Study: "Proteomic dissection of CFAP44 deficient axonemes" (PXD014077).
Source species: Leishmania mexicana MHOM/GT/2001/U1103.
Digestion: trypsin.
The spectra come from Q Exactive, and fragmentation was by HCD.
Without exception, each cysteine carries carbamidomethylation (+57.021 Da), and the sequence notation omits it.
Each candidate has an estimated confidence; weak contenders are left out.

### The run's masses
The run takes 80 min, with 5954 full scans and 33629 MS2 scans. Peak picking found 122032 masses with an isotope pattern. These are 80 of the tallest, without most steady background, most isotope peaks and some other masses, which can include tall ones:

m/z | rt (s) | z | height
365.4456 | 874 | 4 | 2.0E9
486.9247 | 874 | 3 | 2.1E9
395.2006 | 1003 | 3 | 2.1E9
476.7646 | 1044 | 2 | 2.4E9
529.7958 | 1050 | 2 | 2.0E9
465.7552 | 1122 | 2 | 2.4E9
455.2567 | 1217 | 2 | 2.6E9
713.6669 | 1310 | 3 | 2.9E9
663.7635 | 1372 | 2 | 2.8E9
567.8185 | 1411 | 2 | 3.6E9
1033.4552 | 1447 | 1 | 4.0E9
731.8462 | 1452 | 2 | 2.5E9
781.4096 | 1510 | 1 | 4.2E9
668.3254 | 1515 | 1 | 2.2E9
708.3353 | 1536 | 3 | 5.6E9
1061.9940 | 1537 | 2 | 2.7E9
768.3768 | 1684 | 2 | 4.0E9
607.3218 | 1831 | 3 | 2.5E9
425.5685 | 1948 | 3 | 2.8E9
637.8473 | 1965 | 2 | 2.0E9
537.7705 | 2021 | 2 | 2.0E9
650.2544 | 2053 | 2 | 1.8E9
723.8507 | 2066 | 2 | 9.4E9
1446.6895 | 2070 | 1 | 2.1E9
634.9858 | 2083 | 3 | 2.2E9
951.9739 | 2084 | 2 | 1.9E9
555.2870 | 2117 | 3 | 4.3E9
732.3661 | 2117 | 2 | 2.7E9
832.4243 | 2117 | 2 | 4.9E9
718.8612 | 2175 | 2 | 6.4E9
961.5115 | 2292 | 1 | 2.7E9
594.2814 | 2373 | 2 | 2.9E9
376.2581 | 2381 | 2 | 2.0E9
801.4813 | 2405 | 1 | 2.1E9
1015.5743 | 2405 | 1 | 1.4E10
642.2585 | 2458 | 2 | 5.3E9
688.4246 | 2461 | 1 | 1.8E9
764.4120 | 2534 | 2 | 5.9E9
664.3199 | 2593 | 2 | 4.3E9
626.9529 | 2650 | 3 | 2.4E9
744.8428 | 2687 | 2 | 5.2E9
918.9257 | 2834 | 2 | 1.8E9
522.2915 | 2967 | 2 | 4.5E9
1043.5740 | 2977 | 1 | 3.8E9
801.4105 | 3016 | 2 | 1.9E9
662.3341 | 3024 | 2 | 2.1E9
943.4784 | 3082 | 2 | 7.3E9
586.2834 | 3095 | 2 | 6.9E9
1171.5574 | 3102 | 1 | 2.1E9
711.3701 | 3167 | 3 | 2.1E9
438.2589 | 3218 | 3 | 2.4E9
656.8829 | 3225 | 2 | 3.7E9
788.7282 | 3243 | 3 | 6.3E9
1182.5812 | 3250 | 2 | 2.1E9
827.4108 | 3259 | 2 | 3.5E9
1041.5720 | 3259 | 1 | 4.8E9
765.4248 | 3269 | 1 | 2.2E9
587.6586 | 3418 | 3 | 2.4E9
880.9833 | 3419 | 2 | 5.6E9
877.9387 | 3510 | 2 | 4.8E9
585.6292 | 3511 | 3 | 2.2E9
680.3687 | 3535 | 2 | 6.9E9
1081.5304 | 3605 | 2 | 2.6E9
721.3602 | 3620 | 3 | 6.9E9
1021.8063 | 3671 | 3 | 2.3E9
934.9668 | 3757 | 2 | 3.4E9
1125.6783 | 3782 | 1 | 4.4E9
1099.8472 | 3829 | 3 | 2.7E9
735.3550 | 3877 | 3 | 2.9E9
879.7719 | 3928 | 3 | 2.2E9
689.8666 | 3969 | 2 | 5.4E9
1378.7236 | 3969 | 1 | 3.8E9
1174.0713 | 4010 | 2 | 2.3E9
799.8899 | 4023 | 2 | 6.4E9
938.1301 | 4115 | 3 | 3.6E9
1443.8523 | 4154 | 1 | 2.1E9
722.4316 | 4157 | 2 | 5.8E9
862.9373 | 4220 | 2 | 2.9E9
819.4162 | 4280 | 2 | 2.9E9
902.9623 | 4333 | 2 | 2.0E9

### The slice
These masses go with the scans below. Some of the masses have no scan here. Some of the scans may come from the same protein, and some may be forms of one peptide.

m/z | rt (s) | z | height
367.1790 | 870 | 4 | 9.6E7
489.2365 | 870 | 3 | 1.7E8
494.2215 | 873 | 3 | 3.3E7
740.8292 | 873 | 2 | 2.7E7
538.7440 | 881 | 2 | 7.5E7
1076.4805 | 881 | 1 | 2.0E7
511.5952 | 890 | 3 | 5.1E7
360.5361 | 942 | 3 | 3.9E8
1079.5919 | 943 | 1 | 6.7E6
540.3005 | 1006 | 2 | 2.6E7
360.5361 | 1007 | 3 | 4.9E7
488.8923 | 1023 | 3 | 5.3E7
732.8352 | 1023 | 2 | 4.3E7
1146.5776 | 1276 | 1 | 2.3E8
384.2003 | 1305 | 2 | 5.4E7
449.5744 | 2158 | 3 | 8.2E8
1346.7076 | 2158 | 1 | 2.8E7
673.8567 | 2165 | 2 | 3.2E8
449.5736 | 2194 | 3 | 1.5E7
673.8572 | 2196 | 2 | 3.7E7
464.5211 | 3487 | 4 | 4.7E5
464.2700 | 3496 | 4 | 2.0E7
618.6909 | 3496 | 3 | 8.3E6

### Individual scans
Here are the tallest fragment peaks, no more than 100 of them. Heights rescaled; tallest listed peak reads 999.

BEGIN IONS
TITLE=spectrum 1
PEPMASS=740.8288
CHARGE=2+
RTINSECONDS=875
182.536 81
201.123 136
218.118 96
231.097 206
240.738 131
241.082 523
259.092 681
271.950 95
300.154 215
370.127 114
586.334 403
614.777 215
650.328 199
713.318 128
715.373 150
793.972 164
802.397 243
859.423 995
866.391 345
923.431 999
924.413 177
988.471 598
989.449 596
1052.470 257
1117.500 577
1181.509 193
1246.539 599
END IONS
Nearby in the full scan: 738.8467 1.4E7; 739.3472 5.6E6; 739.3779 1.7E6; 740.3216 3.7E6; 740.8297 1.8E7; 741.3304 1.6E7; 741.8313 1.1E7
Peptide: AVEEEGSEAREM[Oxidation]K
How sure: highly likely
Competing matches: none
Ion assignments:
* 650.328 = y5
* 866.391 = y7
* 923.431 = y8
* 1052.470 = y9
* 1181.509 = y10
* 300.154 = b3
* 586.334 = y5-CH4SO
* 715.373 = y6-CH4SO
* 859.423 = y8-CH4SO
* 988.471 = y9-CH4SO

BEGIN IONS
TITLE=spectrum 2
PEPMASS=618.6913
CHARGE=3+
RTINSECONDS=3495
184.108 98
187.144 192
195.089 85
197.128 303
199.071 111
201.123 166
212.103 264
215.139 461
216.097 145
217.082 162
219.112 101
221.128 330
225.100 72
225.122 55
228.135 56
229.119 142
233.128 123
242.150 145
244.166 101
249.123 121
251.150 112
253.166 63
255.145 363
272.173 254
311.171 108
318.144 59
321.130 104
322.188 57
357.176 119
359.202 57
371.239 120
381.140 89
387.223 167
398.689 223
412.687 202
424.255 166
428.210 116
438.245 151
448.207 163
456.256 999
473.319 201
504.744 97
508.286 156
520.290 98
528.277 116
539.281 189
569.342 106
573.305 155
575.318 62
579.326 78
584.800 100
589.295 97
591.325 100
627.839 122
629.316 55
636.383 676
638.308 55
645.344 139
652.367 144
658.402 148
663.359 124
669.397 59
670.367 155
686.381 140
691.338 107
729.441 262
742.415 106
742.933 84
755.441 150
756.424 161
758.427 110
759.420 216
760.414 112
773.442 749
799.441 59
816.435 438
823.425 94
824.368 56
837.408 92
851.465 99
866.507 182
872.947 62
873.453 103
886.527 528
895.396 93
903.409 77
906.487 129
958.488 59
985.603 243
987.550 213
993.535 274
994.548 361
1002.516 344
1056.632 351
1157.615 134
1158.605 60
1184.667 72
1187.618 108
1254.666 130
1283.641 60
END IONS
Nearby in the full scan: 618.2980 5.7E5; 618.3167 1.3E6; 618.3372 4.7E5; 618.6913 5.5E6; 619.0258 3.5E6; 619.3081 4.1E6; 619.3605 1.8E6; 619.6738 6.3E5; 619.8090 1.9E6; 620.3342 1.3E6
Peptide: ELKADLQAVLHYVRAK
How sure: almost certain
Competing matches: none
Ion assignments:
* 473.319 = y4
* 636.383 = y5
* 773.442 = y6
* 387.223 = y6++
* 886.527 = y7
* 985.603 = y8
* 1056.632 = y9
* 742.415 = y13++
* 670.367 = b6
* 201.123 = y2-NH3
* 756.424 = y6-NH3
* 225.122 = b2-H2O
* 424.255 = b4-H2O
* 539.281 = b5-H2O
* 652.367 = b6-H2O
* 851.465 = b8-H2O
* 215.139 = a2
* 357.176 = int DLQ

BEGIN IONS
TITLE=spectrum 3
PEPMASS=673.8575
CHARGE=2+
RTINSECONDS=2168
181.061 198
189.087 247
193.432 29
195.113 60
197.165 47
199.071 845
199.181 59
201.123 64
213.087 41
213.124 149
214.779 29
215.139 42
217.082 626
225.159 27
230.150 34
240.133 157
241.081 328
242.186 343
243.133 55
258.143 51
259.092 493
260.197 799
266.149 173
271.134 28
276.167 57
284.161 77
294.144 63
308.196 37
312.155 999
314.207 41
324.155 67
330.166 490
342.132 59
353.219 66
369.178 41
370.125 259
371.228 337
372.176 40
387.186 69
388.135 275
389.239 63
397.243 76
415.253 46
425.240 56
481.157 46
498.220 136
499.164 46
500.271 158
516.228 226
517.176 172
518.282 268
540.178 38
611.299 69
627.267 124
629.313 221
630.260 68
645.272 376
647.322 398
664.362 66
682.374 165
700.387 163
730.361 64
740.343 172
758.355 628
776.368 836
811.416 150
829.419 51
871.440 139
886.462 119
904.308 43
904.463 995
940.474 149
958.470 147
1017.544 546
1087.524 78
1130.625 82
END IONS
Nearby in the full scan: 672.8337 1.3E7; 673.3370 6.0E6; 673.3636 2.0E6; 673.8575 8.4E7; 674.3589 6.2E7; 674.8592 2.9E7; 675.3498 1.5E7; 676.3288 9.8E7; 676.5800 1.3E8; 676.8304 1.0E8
Peptide: ESLLKEEEELK
How sure: almost certain
Competing matches: none
Ion assignments:
* 260.197 = y2
* 389.239 = y3
* 518.282 = y4
* 647.322 = y5
* 776.368 = y6
* 904.463 = y7
* 1017.544 = y8
* 1130.625 = y9
* 217.082 = b2
* 330.166 = b3
* 700.387 = b6
* 958.470 = b8
* 1087.524 = b9
* 242.186 = y2-H2O
* 371.228 = y3-H2O
* 500.271 = y4-H2O
* 629.313 = y5-H2O
* 758.355 = y6-H2O
* 199.071 = b2-H2O
* 312.155 = b3-H2O
* 425.240 = b4-H2O
* 682.374 = b6-H2O
* 811.416 = b7-H2O
* 189.087 = a2
* 201.123 = int SL
* 215.139 = int EL-CO
* 230.150 = int KE-CO
* 240.133 = int KE-H2O
* 241.081 = int EE-H2O
* 243.133 = int EL
* 258.143 = int KE
* 259.092 = int EE
* 314.207 = int SLL
* 369.178 = int KEE-H2O
* 370.125 = int EEE-H2O
* 372.176 = int EEL
* 387.186 = int KEE
* 388.135 = int EEE
* 516.228 = int KEEE
* 517.176 = int EEEE

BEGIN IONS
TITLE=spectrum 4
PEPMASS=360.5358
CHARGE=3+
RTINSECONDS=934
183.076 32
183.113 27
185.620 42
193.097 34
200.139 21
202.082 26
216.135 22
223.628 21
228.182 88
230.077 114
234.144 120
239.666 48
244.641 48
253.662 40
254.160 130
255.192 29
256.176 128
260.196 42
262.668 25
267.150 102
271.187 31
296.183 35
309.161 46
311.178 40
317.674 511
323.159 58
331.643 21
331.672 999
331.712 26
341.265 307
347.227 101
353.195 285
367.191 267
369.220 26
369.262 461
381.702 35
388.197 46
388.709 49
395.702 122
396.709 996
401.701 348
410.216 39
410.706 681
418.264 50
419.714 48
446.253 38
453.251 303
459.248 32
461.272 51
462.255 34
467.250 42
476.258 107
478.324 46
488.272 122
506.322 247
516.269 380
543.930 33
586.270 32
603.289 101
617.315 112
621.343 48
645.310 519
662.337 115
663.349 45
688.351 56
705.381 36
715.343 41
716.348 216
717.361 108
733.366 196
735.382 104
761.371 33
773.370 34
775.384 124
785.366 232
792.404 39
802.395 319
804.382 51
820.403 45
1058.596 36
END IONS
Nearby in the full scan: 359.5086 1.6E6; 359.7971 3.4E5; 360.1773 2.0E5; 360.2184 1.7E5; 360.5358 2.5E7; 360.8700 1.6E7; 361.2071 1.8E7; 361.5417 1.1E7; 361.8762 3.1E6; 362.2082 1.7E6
Peptide: RRGYEASLK
How sure: almost certain
Competing matches: none
Ion assignments:
* 260.196 = y2
* 347.227 = y3
* 418.264 = y4
* 462.255 = y8++
* 185.620 = b3++
* 267.150 = b4++
* 662.337 = b5
* 331.672 = b5++
* 733.366 = b6
* 367.191 = b6++
* 820.403 = b7
* 410.706 = b7++
* 467.250 = b8++
* 453.251 = y8-H2O++
* 296.183 = b2-NH3
* 516.269 = b4-NH3
* 645.310 = b5-NH3
* 323.159 = b5-NH3++
* 716.348 = b6-NH3
* 802.395 = b7-H2O
* 401.701 = b7-H2O++
* 705.381 = a6

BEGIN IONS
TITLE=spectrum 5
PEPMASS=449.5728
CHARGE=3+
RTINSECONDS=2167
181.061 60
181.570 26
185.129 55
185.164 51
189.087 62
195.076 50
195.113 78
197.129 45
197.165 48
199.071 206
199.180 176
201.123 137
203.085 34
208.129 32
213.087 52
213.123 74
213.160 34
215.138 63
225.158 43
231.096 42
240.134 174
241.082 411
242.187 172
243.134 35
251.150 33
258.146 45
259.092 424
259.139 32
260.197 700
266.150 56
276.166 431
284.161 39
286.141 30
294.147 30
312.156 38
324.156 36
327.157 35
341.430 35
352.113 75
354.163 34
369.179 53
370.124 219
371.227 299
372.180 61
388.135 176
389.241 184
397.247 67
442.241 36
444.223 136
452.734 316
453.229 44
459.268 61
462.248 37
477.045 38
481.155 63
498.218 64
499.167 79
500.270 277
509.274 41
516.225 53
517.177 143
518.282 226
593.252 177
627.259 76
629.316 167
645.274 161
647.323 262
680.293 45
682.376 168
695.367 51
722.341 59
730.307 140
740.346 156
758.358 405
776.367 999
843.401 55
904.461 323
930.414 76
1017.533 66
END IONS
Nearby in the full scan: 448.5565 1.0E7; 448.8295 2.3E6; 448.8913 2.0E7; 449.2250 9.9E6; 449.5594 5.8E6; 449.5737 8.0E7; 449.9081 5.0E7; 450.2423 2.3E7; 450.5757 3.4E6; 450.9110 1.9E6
Same neutral mass as scan 3, in a different charge state and at about the same time. Recurring here: that scan's y2, y3, y4, y5, y6 and y7.
Peptide: ESLLKEEEELK
How sure: almost certain
Competing matches: none
Ion assignments:
* 260.197 = y2
* 389.241 = y3
* 518.282 = y4
* 647.323 = y5
* 776.367 = y6
* 904.461 = y7
* 452.734 = y7++
* 509.274 = y8++
* 242.187 = y2-H2O
* 371.227 = y3-H2O
* 500.270 = y4-H2O
* 629.316 = y5-H2O
* 758.358 = y6-H2O
* 444.223 = y7-NH3++
* 199.071 = b2-H2O
* 312.156 = b3-H2O
* 682.376 = b6-H2O
* 189.087 = a2
* 201.123 = int SL
* 215.138 = int EL-CO
* 231.096 = int EE-CO
* 240.134 = int KE-H2O
* 241.082 = int EE-H2O
* 243.134 = int EL
* 258.146 = int KE
* 259.092 = int EE
* 370.124 = int EEE-H2O
* 388.135 = int EEE
* 517.177 = int EEEE

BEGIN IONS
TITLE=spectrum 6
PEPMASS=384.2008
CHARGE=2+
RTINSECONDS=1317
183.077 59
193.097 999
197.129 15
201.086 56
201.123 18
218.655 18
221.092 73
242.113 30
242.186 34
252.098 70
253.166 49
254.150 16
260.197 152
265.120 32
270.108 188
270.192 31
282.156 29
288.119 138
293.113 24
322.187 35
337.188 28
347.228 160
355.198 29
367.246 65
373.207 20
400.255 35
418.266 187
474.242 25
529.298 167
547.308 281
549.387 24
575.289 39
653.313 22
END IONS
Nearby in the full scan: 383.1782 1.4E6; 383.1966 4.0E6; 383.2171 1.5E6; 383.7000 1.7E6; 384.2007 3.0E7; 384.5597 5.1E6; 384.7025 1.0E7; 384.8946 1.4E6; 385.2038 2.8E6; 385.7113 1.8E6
Relative to scan 4, this peptide measures about 312.20 Da lighter. Recurring here: scan 4's y2, y3 and y4.
Peptide: GYEASLK
How sure: almost certain
Competing matches: none
Ion assignments:
* 260.197 = y2
* 347.228 = y3
* 418.266 = y4
* 547.308 = y5
* 221.092 = b2
* 242.186 = y2-H2O
* 400.255 = y4-H2O
* 201.123 = y4-NH3++
* 529.298 = y5-H2O
* 193.097 = a2
* 183.077 = int EA-H2O
* 201.086 = int EA
* 265.120 = int YE-CO
* 270.108 = int EAS-H2O
* 288.119 = int EAS
* 293.113 = int YE

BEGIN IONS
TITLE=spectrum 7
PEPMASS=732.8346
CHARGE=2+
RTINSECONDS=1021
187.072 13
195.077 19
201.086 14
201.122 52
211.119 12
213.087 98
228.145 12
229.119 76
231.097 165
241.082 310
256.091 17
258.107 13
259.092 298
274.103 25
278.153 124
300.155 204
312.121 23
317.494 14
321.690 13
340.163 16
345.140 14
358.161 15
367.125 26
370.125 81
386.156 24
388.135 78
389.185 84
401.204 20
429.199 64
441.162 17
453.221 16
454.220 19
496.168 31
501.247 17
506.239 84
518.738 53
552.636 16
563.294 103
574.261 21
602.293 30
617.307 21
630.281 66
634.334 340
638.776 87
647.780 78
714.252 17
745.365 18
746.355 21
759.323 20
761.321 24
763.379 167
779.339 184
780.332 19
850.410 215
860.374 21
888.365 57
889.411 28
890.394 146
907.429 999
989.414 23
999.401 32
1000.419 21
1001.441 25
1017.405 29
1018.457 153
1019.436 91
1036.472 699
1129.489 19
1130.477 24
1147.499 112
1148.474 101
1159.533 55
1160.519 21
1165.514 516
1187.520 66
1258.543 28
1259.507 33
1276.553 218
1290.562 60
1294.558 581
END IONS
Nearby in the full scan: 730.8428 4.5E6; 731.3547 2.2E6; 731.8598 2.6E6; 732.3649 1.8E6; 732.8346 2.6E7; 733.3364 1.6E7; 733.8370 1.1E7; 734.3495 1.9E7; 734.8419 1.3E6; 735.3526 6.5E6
Against scan 1, the neutral mass is about 15.99 Da lighter. Shared peaks include scan 1's b3. Shifted by that mass: scan 1's y5 to 634.334, y7 to 850.410, y8 to 907.429, y9 to 1036.472, y10 to 1165.514.
Peptide: AVEEEGSEAREMK
How sure: almost certain
Competing matches: none
Ion assignments:
* 278.153 = y2
* 563.294 = y4
* 634.334 = y5
* 763.379 = y6
* 850.410 = y7
* 907.429 = y8
* 454.220 = y8++
* 1036.472 = y9
* 518.738 = y9++
* 1165.514 = y10
* 1294.558 = y11
* 647.780 = y11++
* 300.155 = b3
* 429.199 = b4
* 1187.520 = b11
* 389.185 = y3-H2O
* 617.307 = y5-NH3
* 745.365 = y6-H2O
* 746.355 = y6-NH3
* 889.411 = y8-H2O
* 890.394 = y8-NH3
* 1018.457 = y9-H2O
* 1019.436 = y9-NH3
* 1147.499 = y10-H2O
* 574.261 = y10-H2O++
* 1276.553 = y11-H2O
* 638.776 = y11-H2O++
* 401.204 = a4
* 187.072 = int EG
* 201.086 = int EA
* 201.122 = int VE-CO
* 228.145 = int AR
* 229.119 = int VE
* 231.097 = int EE-CO
* 241.082 = int EE-H2O
* 256.091 = int EGS-H2O
* 259.092 = int EE
* 274.103 = int EGS
* 345.140 = int GSEA
* 358.161 = int VEE
* 370.125 = int EEE-H2O
* 388.135 = int EEE

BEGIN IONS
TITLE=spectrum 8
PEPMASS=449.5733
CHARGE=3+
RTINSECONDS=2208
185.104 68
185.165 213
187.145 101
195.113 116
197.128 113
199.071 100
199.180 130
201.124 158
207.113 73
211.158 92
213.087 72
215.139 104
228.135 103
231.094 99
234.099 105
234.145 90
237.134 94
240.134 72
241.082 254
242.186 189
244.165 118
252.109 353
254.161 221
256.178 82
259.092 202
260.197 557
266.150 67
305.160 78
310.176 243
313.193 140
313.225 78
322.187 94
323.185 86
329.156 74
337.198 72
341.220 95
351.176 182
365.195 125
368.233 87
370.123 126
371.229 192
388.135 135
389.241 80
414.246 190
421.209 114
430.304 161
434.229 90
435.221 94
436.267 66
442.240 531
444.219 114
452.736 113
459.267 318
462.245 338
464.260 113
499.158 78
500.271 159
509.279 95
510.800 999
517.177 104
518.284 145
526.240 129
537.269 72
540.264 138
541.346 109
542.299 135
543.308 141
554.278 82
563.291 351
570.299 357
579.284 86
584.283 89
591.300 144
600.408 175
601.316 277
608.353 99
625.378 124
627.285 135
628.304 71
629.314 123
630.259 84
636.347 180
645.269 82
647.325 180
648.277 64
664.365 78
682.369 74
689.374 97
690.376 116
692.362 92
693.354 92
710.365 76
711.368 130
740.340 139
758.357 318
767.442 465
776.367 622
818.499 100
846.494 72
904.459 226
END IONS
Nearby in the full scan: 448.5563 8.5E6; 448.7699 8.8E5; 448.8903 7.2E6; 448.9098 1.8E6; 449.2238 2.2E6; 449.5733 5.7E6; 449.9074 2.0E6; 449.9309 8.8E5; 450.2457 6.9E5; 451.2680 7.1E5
Same precursor as scan 5. Shared peaks include that scan's y2, y3, y4, y5, y6, y7, y7++ and y8++.
Peptide: ESLLKEEEELK
How sure: almost certain
Competing matches: none
Ion assignments:
* 260.197 = y2
* 389.241 = y3
* 518.284 = y4
* 647.325 = y5
* 776.367 = y6
* 904.459 = y7
* 452.736 = y7++
* 509.279 = y8++
* 242.186 = y2-H2O
* 371.229 = y3-H2O
* 500.271 = y4-H2O
* 629.314 = y5-H2O
* 758.357 = y6-H2O
* 444.219 = y7-NH3++
* 199.071 = b2-H2O
* 682.369 = b6-H2O

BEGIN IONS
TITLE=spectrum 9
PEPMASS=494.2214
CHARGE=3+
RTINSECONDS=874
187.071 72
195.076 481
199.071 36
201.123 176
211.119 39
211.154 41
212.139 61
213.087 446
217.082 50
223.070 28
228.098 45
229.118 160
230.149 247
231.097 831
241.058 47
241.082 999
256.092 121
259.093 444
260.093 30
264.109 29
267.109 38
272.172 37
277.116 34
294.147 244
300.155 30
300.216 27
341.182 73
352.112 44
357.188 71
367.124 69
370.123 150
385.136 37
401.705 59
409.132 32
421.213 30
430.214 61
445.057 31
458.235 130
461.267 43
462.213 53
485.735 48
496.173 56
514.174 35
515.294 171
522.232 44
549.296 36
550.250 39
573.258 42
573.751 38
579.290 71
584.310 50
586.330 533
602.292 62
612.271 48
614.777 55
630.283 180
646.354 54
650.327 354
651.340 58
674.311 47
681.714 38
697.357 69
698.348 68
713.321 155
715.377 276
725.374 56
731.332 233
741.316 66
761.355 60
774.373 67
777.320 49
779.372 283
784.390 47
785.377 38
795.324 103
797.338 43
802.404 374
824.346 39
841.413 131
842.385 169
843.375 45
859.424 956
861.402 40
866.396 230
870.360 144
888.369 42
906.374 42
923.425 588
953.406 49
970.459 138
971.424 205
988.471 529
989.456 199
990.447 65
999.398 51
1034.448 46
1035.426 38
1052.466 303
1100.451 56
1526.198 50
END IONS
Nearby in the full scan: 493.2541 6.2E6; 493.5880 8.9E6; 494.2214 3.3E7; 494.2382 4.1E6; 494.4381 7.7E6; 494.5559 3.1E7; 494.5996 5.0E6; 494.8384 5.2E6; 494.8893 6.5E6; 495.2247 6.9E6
The same neutral mass as scan 1, at another charge and at about the same time. The peaks in common include that scan's b3, y5, y7, y8 and y9.
Peptide: AVEEEGSEAREM[Oxidation]K
How sure: highly likely
Competing matches: none
Ion assignments:
* 294.147 = y2
* 579.290 = y4
* 650.327 = y5
* 779.372 = y6
* 866.396 = y7
* 923.425 = y8
* 462.213 = y8++
* 1052.466 = y9
* 300.155 = b3
* 230.149 = y2-CH4SO
* 515.294 = y4-CH4SO
* 586.330 = y5-CH4SO
* 715.377 = y6-CH4SO
* 761.355 = y6-H2O
* 802.404 = y7-CH4SO
* 859.424 = y8-CH4SO
* 430.214 = y8-CH4SO++
* 988.471 = y9-CH4SO
* 1034.448 = y9-H2O

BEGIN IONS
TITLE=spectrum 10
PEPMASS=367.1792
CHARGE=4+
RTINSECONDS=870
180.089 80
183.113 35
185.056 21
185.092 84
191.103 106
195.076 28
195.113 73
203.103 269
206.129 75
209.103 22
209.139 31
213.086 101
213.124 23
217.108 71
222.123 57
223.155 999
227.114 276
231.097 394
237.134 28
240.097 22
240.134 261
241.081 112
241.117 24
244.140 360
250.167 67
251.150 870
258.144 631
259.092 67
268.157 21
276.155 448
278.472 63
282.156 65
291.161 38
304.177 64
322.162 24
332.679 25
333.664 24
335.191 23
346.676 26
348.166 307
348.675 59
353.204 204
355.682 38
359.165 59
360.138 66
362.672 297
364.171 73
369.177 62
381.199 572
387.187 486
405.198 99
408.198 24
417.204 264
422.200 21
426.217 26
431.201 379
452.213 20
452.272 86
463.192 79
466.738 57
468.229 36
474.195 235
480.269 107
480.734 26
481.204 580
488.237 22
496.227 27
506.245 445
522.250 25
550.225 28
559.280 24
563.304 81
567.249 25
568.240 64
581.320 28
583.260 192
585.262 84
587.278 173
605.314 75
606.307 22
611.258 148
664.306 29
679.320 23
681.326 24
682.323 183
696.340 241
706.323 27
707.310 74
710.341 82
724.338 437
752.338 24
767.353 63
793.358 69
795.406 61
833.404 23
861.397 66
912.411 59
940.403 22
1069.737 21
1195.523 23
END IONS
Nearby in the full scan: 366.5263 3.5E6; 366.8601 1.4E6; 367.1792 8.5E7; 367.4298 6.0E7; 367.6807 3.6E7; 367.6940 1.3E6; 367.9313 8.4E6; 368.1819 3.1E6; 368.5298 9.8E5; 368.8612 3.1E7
Peptide: HLDDSRHVTEEK
How sure: highly likely
Competing matches: none
Ion assignments:
* 276.155 = y2
* 405.198 = y3
* 203.103 = y3++
* 506.245 = y4
* 605.314 = y5
* 251.150 = b2
* 481.204 = b4
* 568.240 = b5
* 724.338 = b6
* 362.672 = b6++
* 861.397 = b7
* 431.201 = b7++
* 480.734 = b8++
* 258.144 = y2-H2O
* 387.187 = y3-H2O
* 488.237 = y4-H2O
* 348.166 = b3-H2O
* 463.192 = b4-H2O
* 550.225 = b5-H2O
* 706.323 = b6-H2O
* 707.310 = b6-NH3
* 422.200 = b7-H2O++
* 522.250 = b9-H2O++
* 223.155 = a2
* 696.340 = a6
* 833.404 = a7
* 209.139 = int HV-CO
* 213.086 = int TE-H2O
* 231.097 = int TE
* 237.134 = int HV
* 241.081 = int EE-H2O
* 244.140 = int SR
* 259.092 = int EE
* 359.165 = int DSR
* 360.138 = int TEE
* 381.199 = int SRH
* 474.195 = int DDSR
* 480.269 = int SRHV
* 496.227 = int DSRH

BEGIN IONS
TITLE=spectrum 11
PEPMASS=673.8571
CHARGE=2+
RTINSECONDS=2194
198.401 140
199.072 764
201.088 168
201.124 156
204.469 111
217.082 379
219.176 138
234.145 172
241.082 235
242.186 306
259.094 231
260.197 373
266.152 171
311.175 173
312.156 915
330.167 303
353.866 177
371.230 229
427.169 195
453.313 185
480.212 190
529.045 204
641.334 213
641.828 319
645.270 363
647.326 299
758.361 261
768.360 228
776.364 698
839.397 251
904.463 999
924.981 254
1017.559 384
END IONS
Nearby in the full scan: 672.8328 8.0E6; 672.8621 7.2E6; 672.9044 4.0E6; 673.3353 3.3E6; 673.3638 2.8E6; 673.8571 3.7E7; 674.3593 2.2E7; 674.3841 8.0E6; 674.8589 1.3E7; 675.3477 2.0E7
The same precursor as scan 3 and at about the same time. Recurring here: scan 3's b2, b3, y2, y5, y6 and y7.
Peptide: ESLLKEEEELK
How sure: almost certain
Competing matches: none
Ion assignments:
* 260.197 = y2
* 647.326 = y5
* 776.364 = y6
* 904.463 = y7
* 217.082 = b2
* 330.167 = b3
* 242.186 = y2-H2O
* 371.230 = y3-H2O
* 758.361 = y6-H2O
* 199.072 = b2-H2O
* 312.156 = b3-H2O
* 201.124 = int SL
* 241.082 = int EE-H2O
* 259.094 = int EE

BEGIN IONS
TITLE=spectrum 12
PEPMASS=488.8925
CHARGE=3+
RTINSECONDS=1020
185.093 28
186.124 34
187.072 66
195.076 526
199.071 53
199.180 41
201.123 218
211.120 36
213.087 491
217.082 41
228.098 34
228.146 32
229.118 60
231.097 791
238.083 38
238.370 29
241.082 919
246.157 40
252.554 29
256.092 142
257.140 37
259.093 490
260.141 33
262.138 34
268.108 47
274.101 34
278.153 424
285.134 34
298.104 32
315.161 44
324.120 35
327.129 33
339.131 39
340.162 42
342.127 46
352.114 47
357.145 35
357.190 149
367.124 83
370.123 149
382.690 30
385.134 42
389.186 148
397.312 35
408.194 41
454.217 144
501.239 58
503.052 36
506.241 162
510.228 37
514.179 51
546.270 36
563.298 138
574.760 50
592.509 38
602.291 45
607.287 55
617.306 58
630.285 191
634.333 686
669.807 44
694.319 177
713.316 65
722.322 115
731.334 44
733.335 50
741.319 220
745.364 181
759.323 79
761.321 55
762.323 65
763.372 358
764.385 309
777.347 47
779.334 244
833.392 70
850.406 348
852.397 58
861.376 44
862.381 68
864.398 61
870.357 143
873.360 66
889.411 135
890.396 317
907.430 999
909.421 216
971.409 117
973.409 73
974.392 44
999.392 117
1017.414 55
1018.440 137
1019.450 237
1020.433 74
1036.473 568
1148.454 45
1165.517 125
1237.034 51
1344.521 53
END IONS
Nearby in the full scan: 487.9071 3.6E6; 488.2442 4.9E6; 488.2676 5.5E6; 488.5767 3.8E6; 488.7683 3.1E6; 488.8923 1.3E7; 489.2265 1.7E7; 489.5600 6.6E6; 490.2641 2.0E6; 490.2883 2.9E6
Same neutral mass as scan 7, in a different charge state and at about the same time. The peaks in common include that scan's y4, y5, y6, y7, y8, y8++, y9 and y10.
Peptide: AVEEEGSEAREMK
How sure: almost certain
Competing matches: none
Ion assignments:
* 278.153 = y2
* 563.298 = y4
* 634.333 = y5
* 763.372 = y6
* 850.406 = y7
* 907.430 = y8
* 454.217 = y8++
* 1036.473 = y9
* 1165.517 = y10
* 260.141 = y2-H2O
* 389.186 = y3-H2O
* 546.270 = y4-NH3
* 617.306 = y5-NH3
* 745.364 = y6-H2O
* 833.392 = y7-NH3
* 889.411 = y8-H2O
* 890.396 = y8-NH3
* 1019.450 = y9-NH3
* 510.228 = y9-NH3++
* 256.092 = int EGS-H2O
* 274.101 = int EGS
* 357.190 = int EAR

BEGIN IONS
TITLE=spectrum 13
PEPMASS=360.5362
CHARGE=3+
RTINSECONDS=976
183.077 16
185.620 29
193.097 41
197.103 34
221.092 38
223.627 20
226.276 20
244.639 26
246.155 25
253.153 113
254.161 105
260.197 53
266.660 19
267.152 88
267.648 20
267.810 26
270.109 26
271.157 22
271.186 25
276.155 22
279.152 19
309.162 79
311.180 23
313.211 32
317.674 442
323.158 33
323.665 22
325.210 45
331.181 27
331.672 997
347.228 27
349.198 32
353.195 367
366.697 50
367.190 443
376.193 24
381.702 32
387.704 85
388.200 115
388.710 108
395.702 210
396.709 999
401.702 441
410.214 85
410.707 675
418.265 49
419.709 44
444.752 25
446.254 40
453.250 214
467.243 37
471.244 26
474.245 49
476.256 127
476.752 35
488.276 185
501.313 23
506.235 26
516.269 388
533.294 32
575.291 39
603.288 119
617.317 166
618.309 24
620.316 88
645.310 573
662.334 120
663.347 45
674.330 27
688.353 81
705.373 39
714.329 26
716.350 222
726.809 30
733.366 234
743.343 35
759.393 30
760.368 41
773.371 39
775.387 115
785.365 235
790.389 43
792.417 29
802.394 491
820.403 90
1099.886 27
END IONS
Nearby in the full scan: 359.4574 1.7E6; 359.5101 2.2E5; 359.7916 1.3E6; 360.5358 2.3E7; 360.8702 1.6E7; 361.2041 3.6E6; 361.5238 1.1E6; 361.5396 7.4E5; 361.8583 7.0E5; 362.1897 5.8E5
The same precursor as scan 4. Shared peaks include that scan's b6, b6++, b7, b7++, b8++, y2, y3 and y4.
Peptide: RRGYEASLK
How sure: almost certain
Competing matches: none
Ion assignments:
* 260.197 = y2
* 347.228 = y3
* 418.265 = y4
* 313.211 = b2
* 185.620 = b3++
* 533.294 = b4
* 267.152 = b4++
* 662.334 = b5
* 331.672 = b5++
* 733.366 = b6
* 367.190 = b6++
* 820.403 = b7
* 410.707 = b7++
* 467.243 = b8++
* 453.250 = y8-H2O++
* 516.269 = b4-NH3
* 645.310 = b5-NH3
* 323.158 = b5-NH3++
* 716.350 = b6-NH3
* 802.394 = b7-H2O
* 401.702 = b7-H2O++
* 193.097 = int GY-CO
* 221.092 = int GY
* 506.235 = int RGYE

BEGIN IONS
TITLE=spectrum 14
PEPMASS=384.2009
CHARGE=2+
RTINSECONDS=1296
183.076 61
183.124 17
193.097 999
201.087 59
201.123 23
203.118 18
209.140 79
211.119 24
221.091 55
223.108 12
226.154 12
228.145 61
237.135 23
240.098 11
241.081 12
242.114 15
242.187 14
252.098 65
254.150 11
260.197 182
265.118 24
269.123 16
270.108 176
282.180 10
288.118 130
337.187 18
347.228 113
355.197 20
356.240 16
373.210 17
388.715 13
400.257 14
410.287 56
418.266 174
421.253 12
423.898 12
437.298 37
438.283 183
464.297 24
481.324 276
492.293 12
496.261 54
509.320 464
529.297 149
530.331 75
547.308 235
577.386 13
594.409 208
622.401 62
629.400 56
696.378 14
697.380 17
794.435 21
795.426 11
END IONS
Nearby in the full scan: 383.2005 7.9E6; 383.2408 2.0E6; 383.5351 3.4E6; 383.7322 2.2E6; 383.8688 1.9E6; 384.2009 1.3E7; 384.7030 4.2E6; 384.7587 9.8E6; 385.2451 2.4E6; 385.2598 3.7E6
The same precursor as scan 6 and at about the same time. Shared peaks include scan 6's b2, y2, y3, y4 and y5.
Peptide: GYEASLK
How sure: almost certain
Competing matches: none
Ion assignments:
* 260.197 = y2
* 347.228 = y3
* 418.266 = y4
* 547.308 = y5
* 221.091 = b2
* 242.187 = y2-H2O
* 400.257 = y4-H2O
* 201.123 = y4-NH3++
* 529.297 = y5-H2O
* 193.097 = a2
* 183.076 = int EA-H2O
* 201.087 = int EA
* 270.108 = int EAS-H2O
* 288.118 = int EAS

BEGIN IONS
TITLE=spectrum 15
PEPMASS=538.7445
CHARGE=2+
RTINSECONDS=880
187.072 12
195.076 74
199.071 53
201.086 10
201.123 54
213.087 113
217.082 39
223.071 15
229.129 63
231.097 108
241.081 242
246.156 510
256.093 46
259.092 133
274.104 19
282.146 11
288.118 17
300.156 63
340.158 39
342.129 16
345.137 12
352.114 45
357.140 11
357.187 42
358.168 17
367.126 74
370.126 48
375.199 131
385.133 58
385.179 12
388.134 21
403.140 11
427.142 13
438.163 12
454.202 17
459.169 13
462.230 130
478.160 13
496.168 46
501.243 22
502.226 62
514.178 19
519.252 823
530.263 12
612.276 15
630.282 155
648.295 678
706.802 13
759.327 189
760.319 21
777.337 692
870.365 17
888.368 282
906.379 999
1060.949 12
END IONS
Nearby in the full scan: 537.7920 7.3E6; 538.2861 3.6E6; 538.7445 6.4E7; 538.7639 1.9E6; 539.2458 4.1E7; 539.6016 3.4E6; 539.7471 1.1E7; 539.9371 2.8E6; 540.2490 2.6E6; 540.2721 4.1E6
Against scan 7, the neutral mass is about 388.18 Da lighter. The peaks in common include that scan's b3. Moved by the same mass: scan 7's y5 to 246.156 (y2 here), y6 to 375.199 (y3 here), y7 to 462.230 (y4 here), y8 to 519.252 (y5 here), y9 to 648.295 (y6 here).
Peptide: AVEEEGSEAR
How sure: almost certain
Competing matches: none
Ion assignments:
* 246.156 = y2
* 375.199 = y3
* 462.230 = y4
* 519.252 = y5
* 648.295 = y6
* 777.337 = y7
* 906.379 = y8
* 300.156 = b3
* 229.129 = y2-NH3
* 357.187 = y3-H2O
* 358.168 = y3-NH3
* 501.243 = y5-H2O
* 502.226 = y5-NH3
* 630.282 = y6-H2O
* 759.327 = y7-H2O
* 888.368 = y8-H2O
* 282.146 = b3-H2O
* 187.072 = int EG
* 199.071 = int SE-H2O
* 201.086 = int EA
* 217.082 = int SE
* 231.097 = int EE-CO
* 241.081 = int EE-H2O
* 256.093 = int EGS-H2O
* 259.092 = int EE
* 274.104 = int EGS
* 288.118 = int SEA
* 370.126 = int EEE-H2O
* 388.134 = int EEE

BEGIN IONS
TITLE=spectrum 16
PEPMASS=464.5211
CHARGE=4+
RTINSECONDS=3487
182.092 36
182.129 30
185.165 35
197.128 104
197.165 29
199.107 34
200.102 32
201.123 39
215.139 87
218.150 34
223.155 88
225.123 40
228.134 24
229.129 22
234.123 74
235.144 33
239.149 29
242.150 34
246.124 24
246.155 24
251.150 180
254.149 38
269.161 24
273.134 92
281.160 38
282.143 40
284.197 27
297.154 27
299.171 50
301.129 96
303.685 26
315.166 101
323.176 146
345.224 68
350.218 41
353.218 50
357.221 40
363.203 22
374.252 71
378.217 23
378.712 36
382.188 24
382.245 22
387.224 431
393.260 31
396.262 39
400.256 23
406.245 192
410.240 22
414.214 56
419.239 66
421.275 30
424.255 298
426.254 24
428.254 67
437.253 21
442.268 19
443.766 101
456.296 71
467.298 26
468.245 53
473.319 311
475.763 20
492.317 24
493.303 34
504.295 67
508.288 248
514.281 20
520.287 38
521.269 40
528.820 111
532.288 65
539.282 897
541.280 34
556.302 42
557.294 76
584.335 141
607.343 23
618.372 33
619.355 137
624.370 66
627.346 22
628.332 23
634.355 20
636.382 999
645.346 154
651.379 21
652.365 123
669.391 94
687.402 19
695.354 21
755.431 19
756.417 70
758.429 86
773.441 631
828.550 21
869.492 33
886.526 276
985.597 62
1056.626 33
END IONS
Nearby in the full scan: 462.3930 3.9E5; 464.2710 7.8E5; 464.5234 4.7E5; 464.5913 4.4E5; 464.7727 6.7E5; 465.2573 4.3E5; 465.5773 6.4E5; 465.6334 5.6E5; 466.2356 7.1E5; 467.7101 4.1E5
Peptide: ELKADLQAVLHYVRAK as its M+1 isotope
How sure: almost certain
Competing matches: none
Ion assignments:
* 218.150 = y2
* 374.252 = y3
* 473.319 = y4
* 636.382 = y5
* 773.441 = y6
* 387.224 = y6++
* 886.526 = y7
* 443.766 = y7++
* 985.597 = y8
* 493.303 = y8++
* 1056.626 = y9
* 528.820 = y9++
* 442.268 = b4
* 557.294 = b5
* 201.123 = y2-NH3
* 357.221 = y3-NH3
* 456.296 = y4-NH3
* 619.355 = y5-NH3
* 756.417 = y6-NH3
* 378.712 = y6-NH3++
* 869.492 = y7-NH3
* 584.335 = y10-NH3++
* 225.123 = b2-H2O
* 353.218 = b3-H2O
* 424.255 = b4-H2O
* 539.282 = b5-H2O
* 652.365 = b6-H2O
* 215.139 = a2
* 200.102 = int QA
* 223.155 = int LH-CO
* 242.150 = int LQ
* 251.150 = int LH
* 273.134 = int HY-CO
* 284.197 = int AVL
* 299.171 = int QAV
* 301.129 = int HY
* 315.166 = int KAD
* 350.218 = int VLH
* 414.214 = int LHY
* 419.239 = int YVR
* 428.254 = int LKAD
* 556.302 = int HYVR

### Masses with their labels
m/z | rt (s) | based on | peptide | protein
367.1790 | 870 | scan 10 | HLDDSRHVTEEK | Uncharacterized protein (E9AVQ7)
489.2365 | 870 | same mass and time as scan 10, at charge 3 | HLDDSRHVTEEK | Uncharacterized protein (E9AVQ7)
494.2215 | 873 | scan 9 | AVEEEGSEAREM[Oxidation]K | Uncharacterized protein (E9AVQ7)
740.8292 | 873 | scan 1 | AVEEEGSEAREM[Oxidation]K | Uncharacterized protein (E9AVQ7)
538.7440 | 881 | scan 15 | AVEEEGSEAR | Uncharacterized protein (E9AVQ7)
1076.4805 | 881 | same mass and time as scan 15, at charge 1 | AVEEEGSEAR | Uncharacterized protein (E9AVQ7)
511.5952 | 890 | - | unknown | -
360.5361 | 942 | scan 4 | RRGYEASLK | Uncharacterized protein (E9AVQ7)
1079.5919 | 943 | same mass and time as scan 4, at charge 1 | RRGYEASLK | Uncharacterized protein (E9AVQ7)
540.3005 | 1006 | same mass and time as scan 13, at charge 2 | RRGYEASLK | Uncharacterized protein (E9AVQ7)
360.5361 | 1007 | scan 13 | RRGYEASLK | Uncharacterized protein (E9AVQ7)
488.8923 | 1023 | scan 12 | AVEEEGSEAREMK | Uncharacterized protein (E9AVQ7)
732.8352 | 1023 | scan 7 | AVEEEGSEAREMK | Uncharacterized protein (E9AVQ7)
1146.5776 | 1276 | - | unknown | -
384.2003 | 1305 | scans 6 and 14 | GYEASLK | Uncharacterized protein (E9AVQ7)
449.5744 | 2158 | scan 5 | ESLLKEEEELK | Uncharacterized protein (E9AVQ7)
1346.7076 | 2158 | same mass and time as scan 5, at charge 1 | ESLLKEEEELK | Uncharacterized protein (E9AVQ7)
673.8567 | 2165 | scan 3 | ESLLKEEEELK | Uncharacterized protein (E9AVQ7)
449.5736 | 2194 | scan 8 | ESLLKEEEELK | Uncharacterized protein (E9AVQ7)
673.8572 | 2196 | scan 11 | ESLLKEEEELK | Uncharacterized protein (E9AVQ7)
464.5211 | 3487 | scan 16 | ELKADLQAVLHYVRAK as its M+1 isotope | Uncharacterized protein (E9AVQ7)
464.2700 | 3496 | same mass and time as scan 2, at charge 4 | ELKADLQAVLHYVRAK | Uncharacterized protein (E9AVQ7)
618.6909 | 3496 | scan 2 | ELKADLQAVLHYVRAK | Uncharacterized protein (E9AVQ7)

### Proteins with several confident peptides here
- Scans 1, 2, 3, 4, 5, 6, 7, 8, 9, 10, 11, 12, 13, 14, 15 and 16: 7 peptides of Uncharacterized protein (LMXM_22_0730, E9AVQ7). These scans cover residues 350-410 of its 416 residues.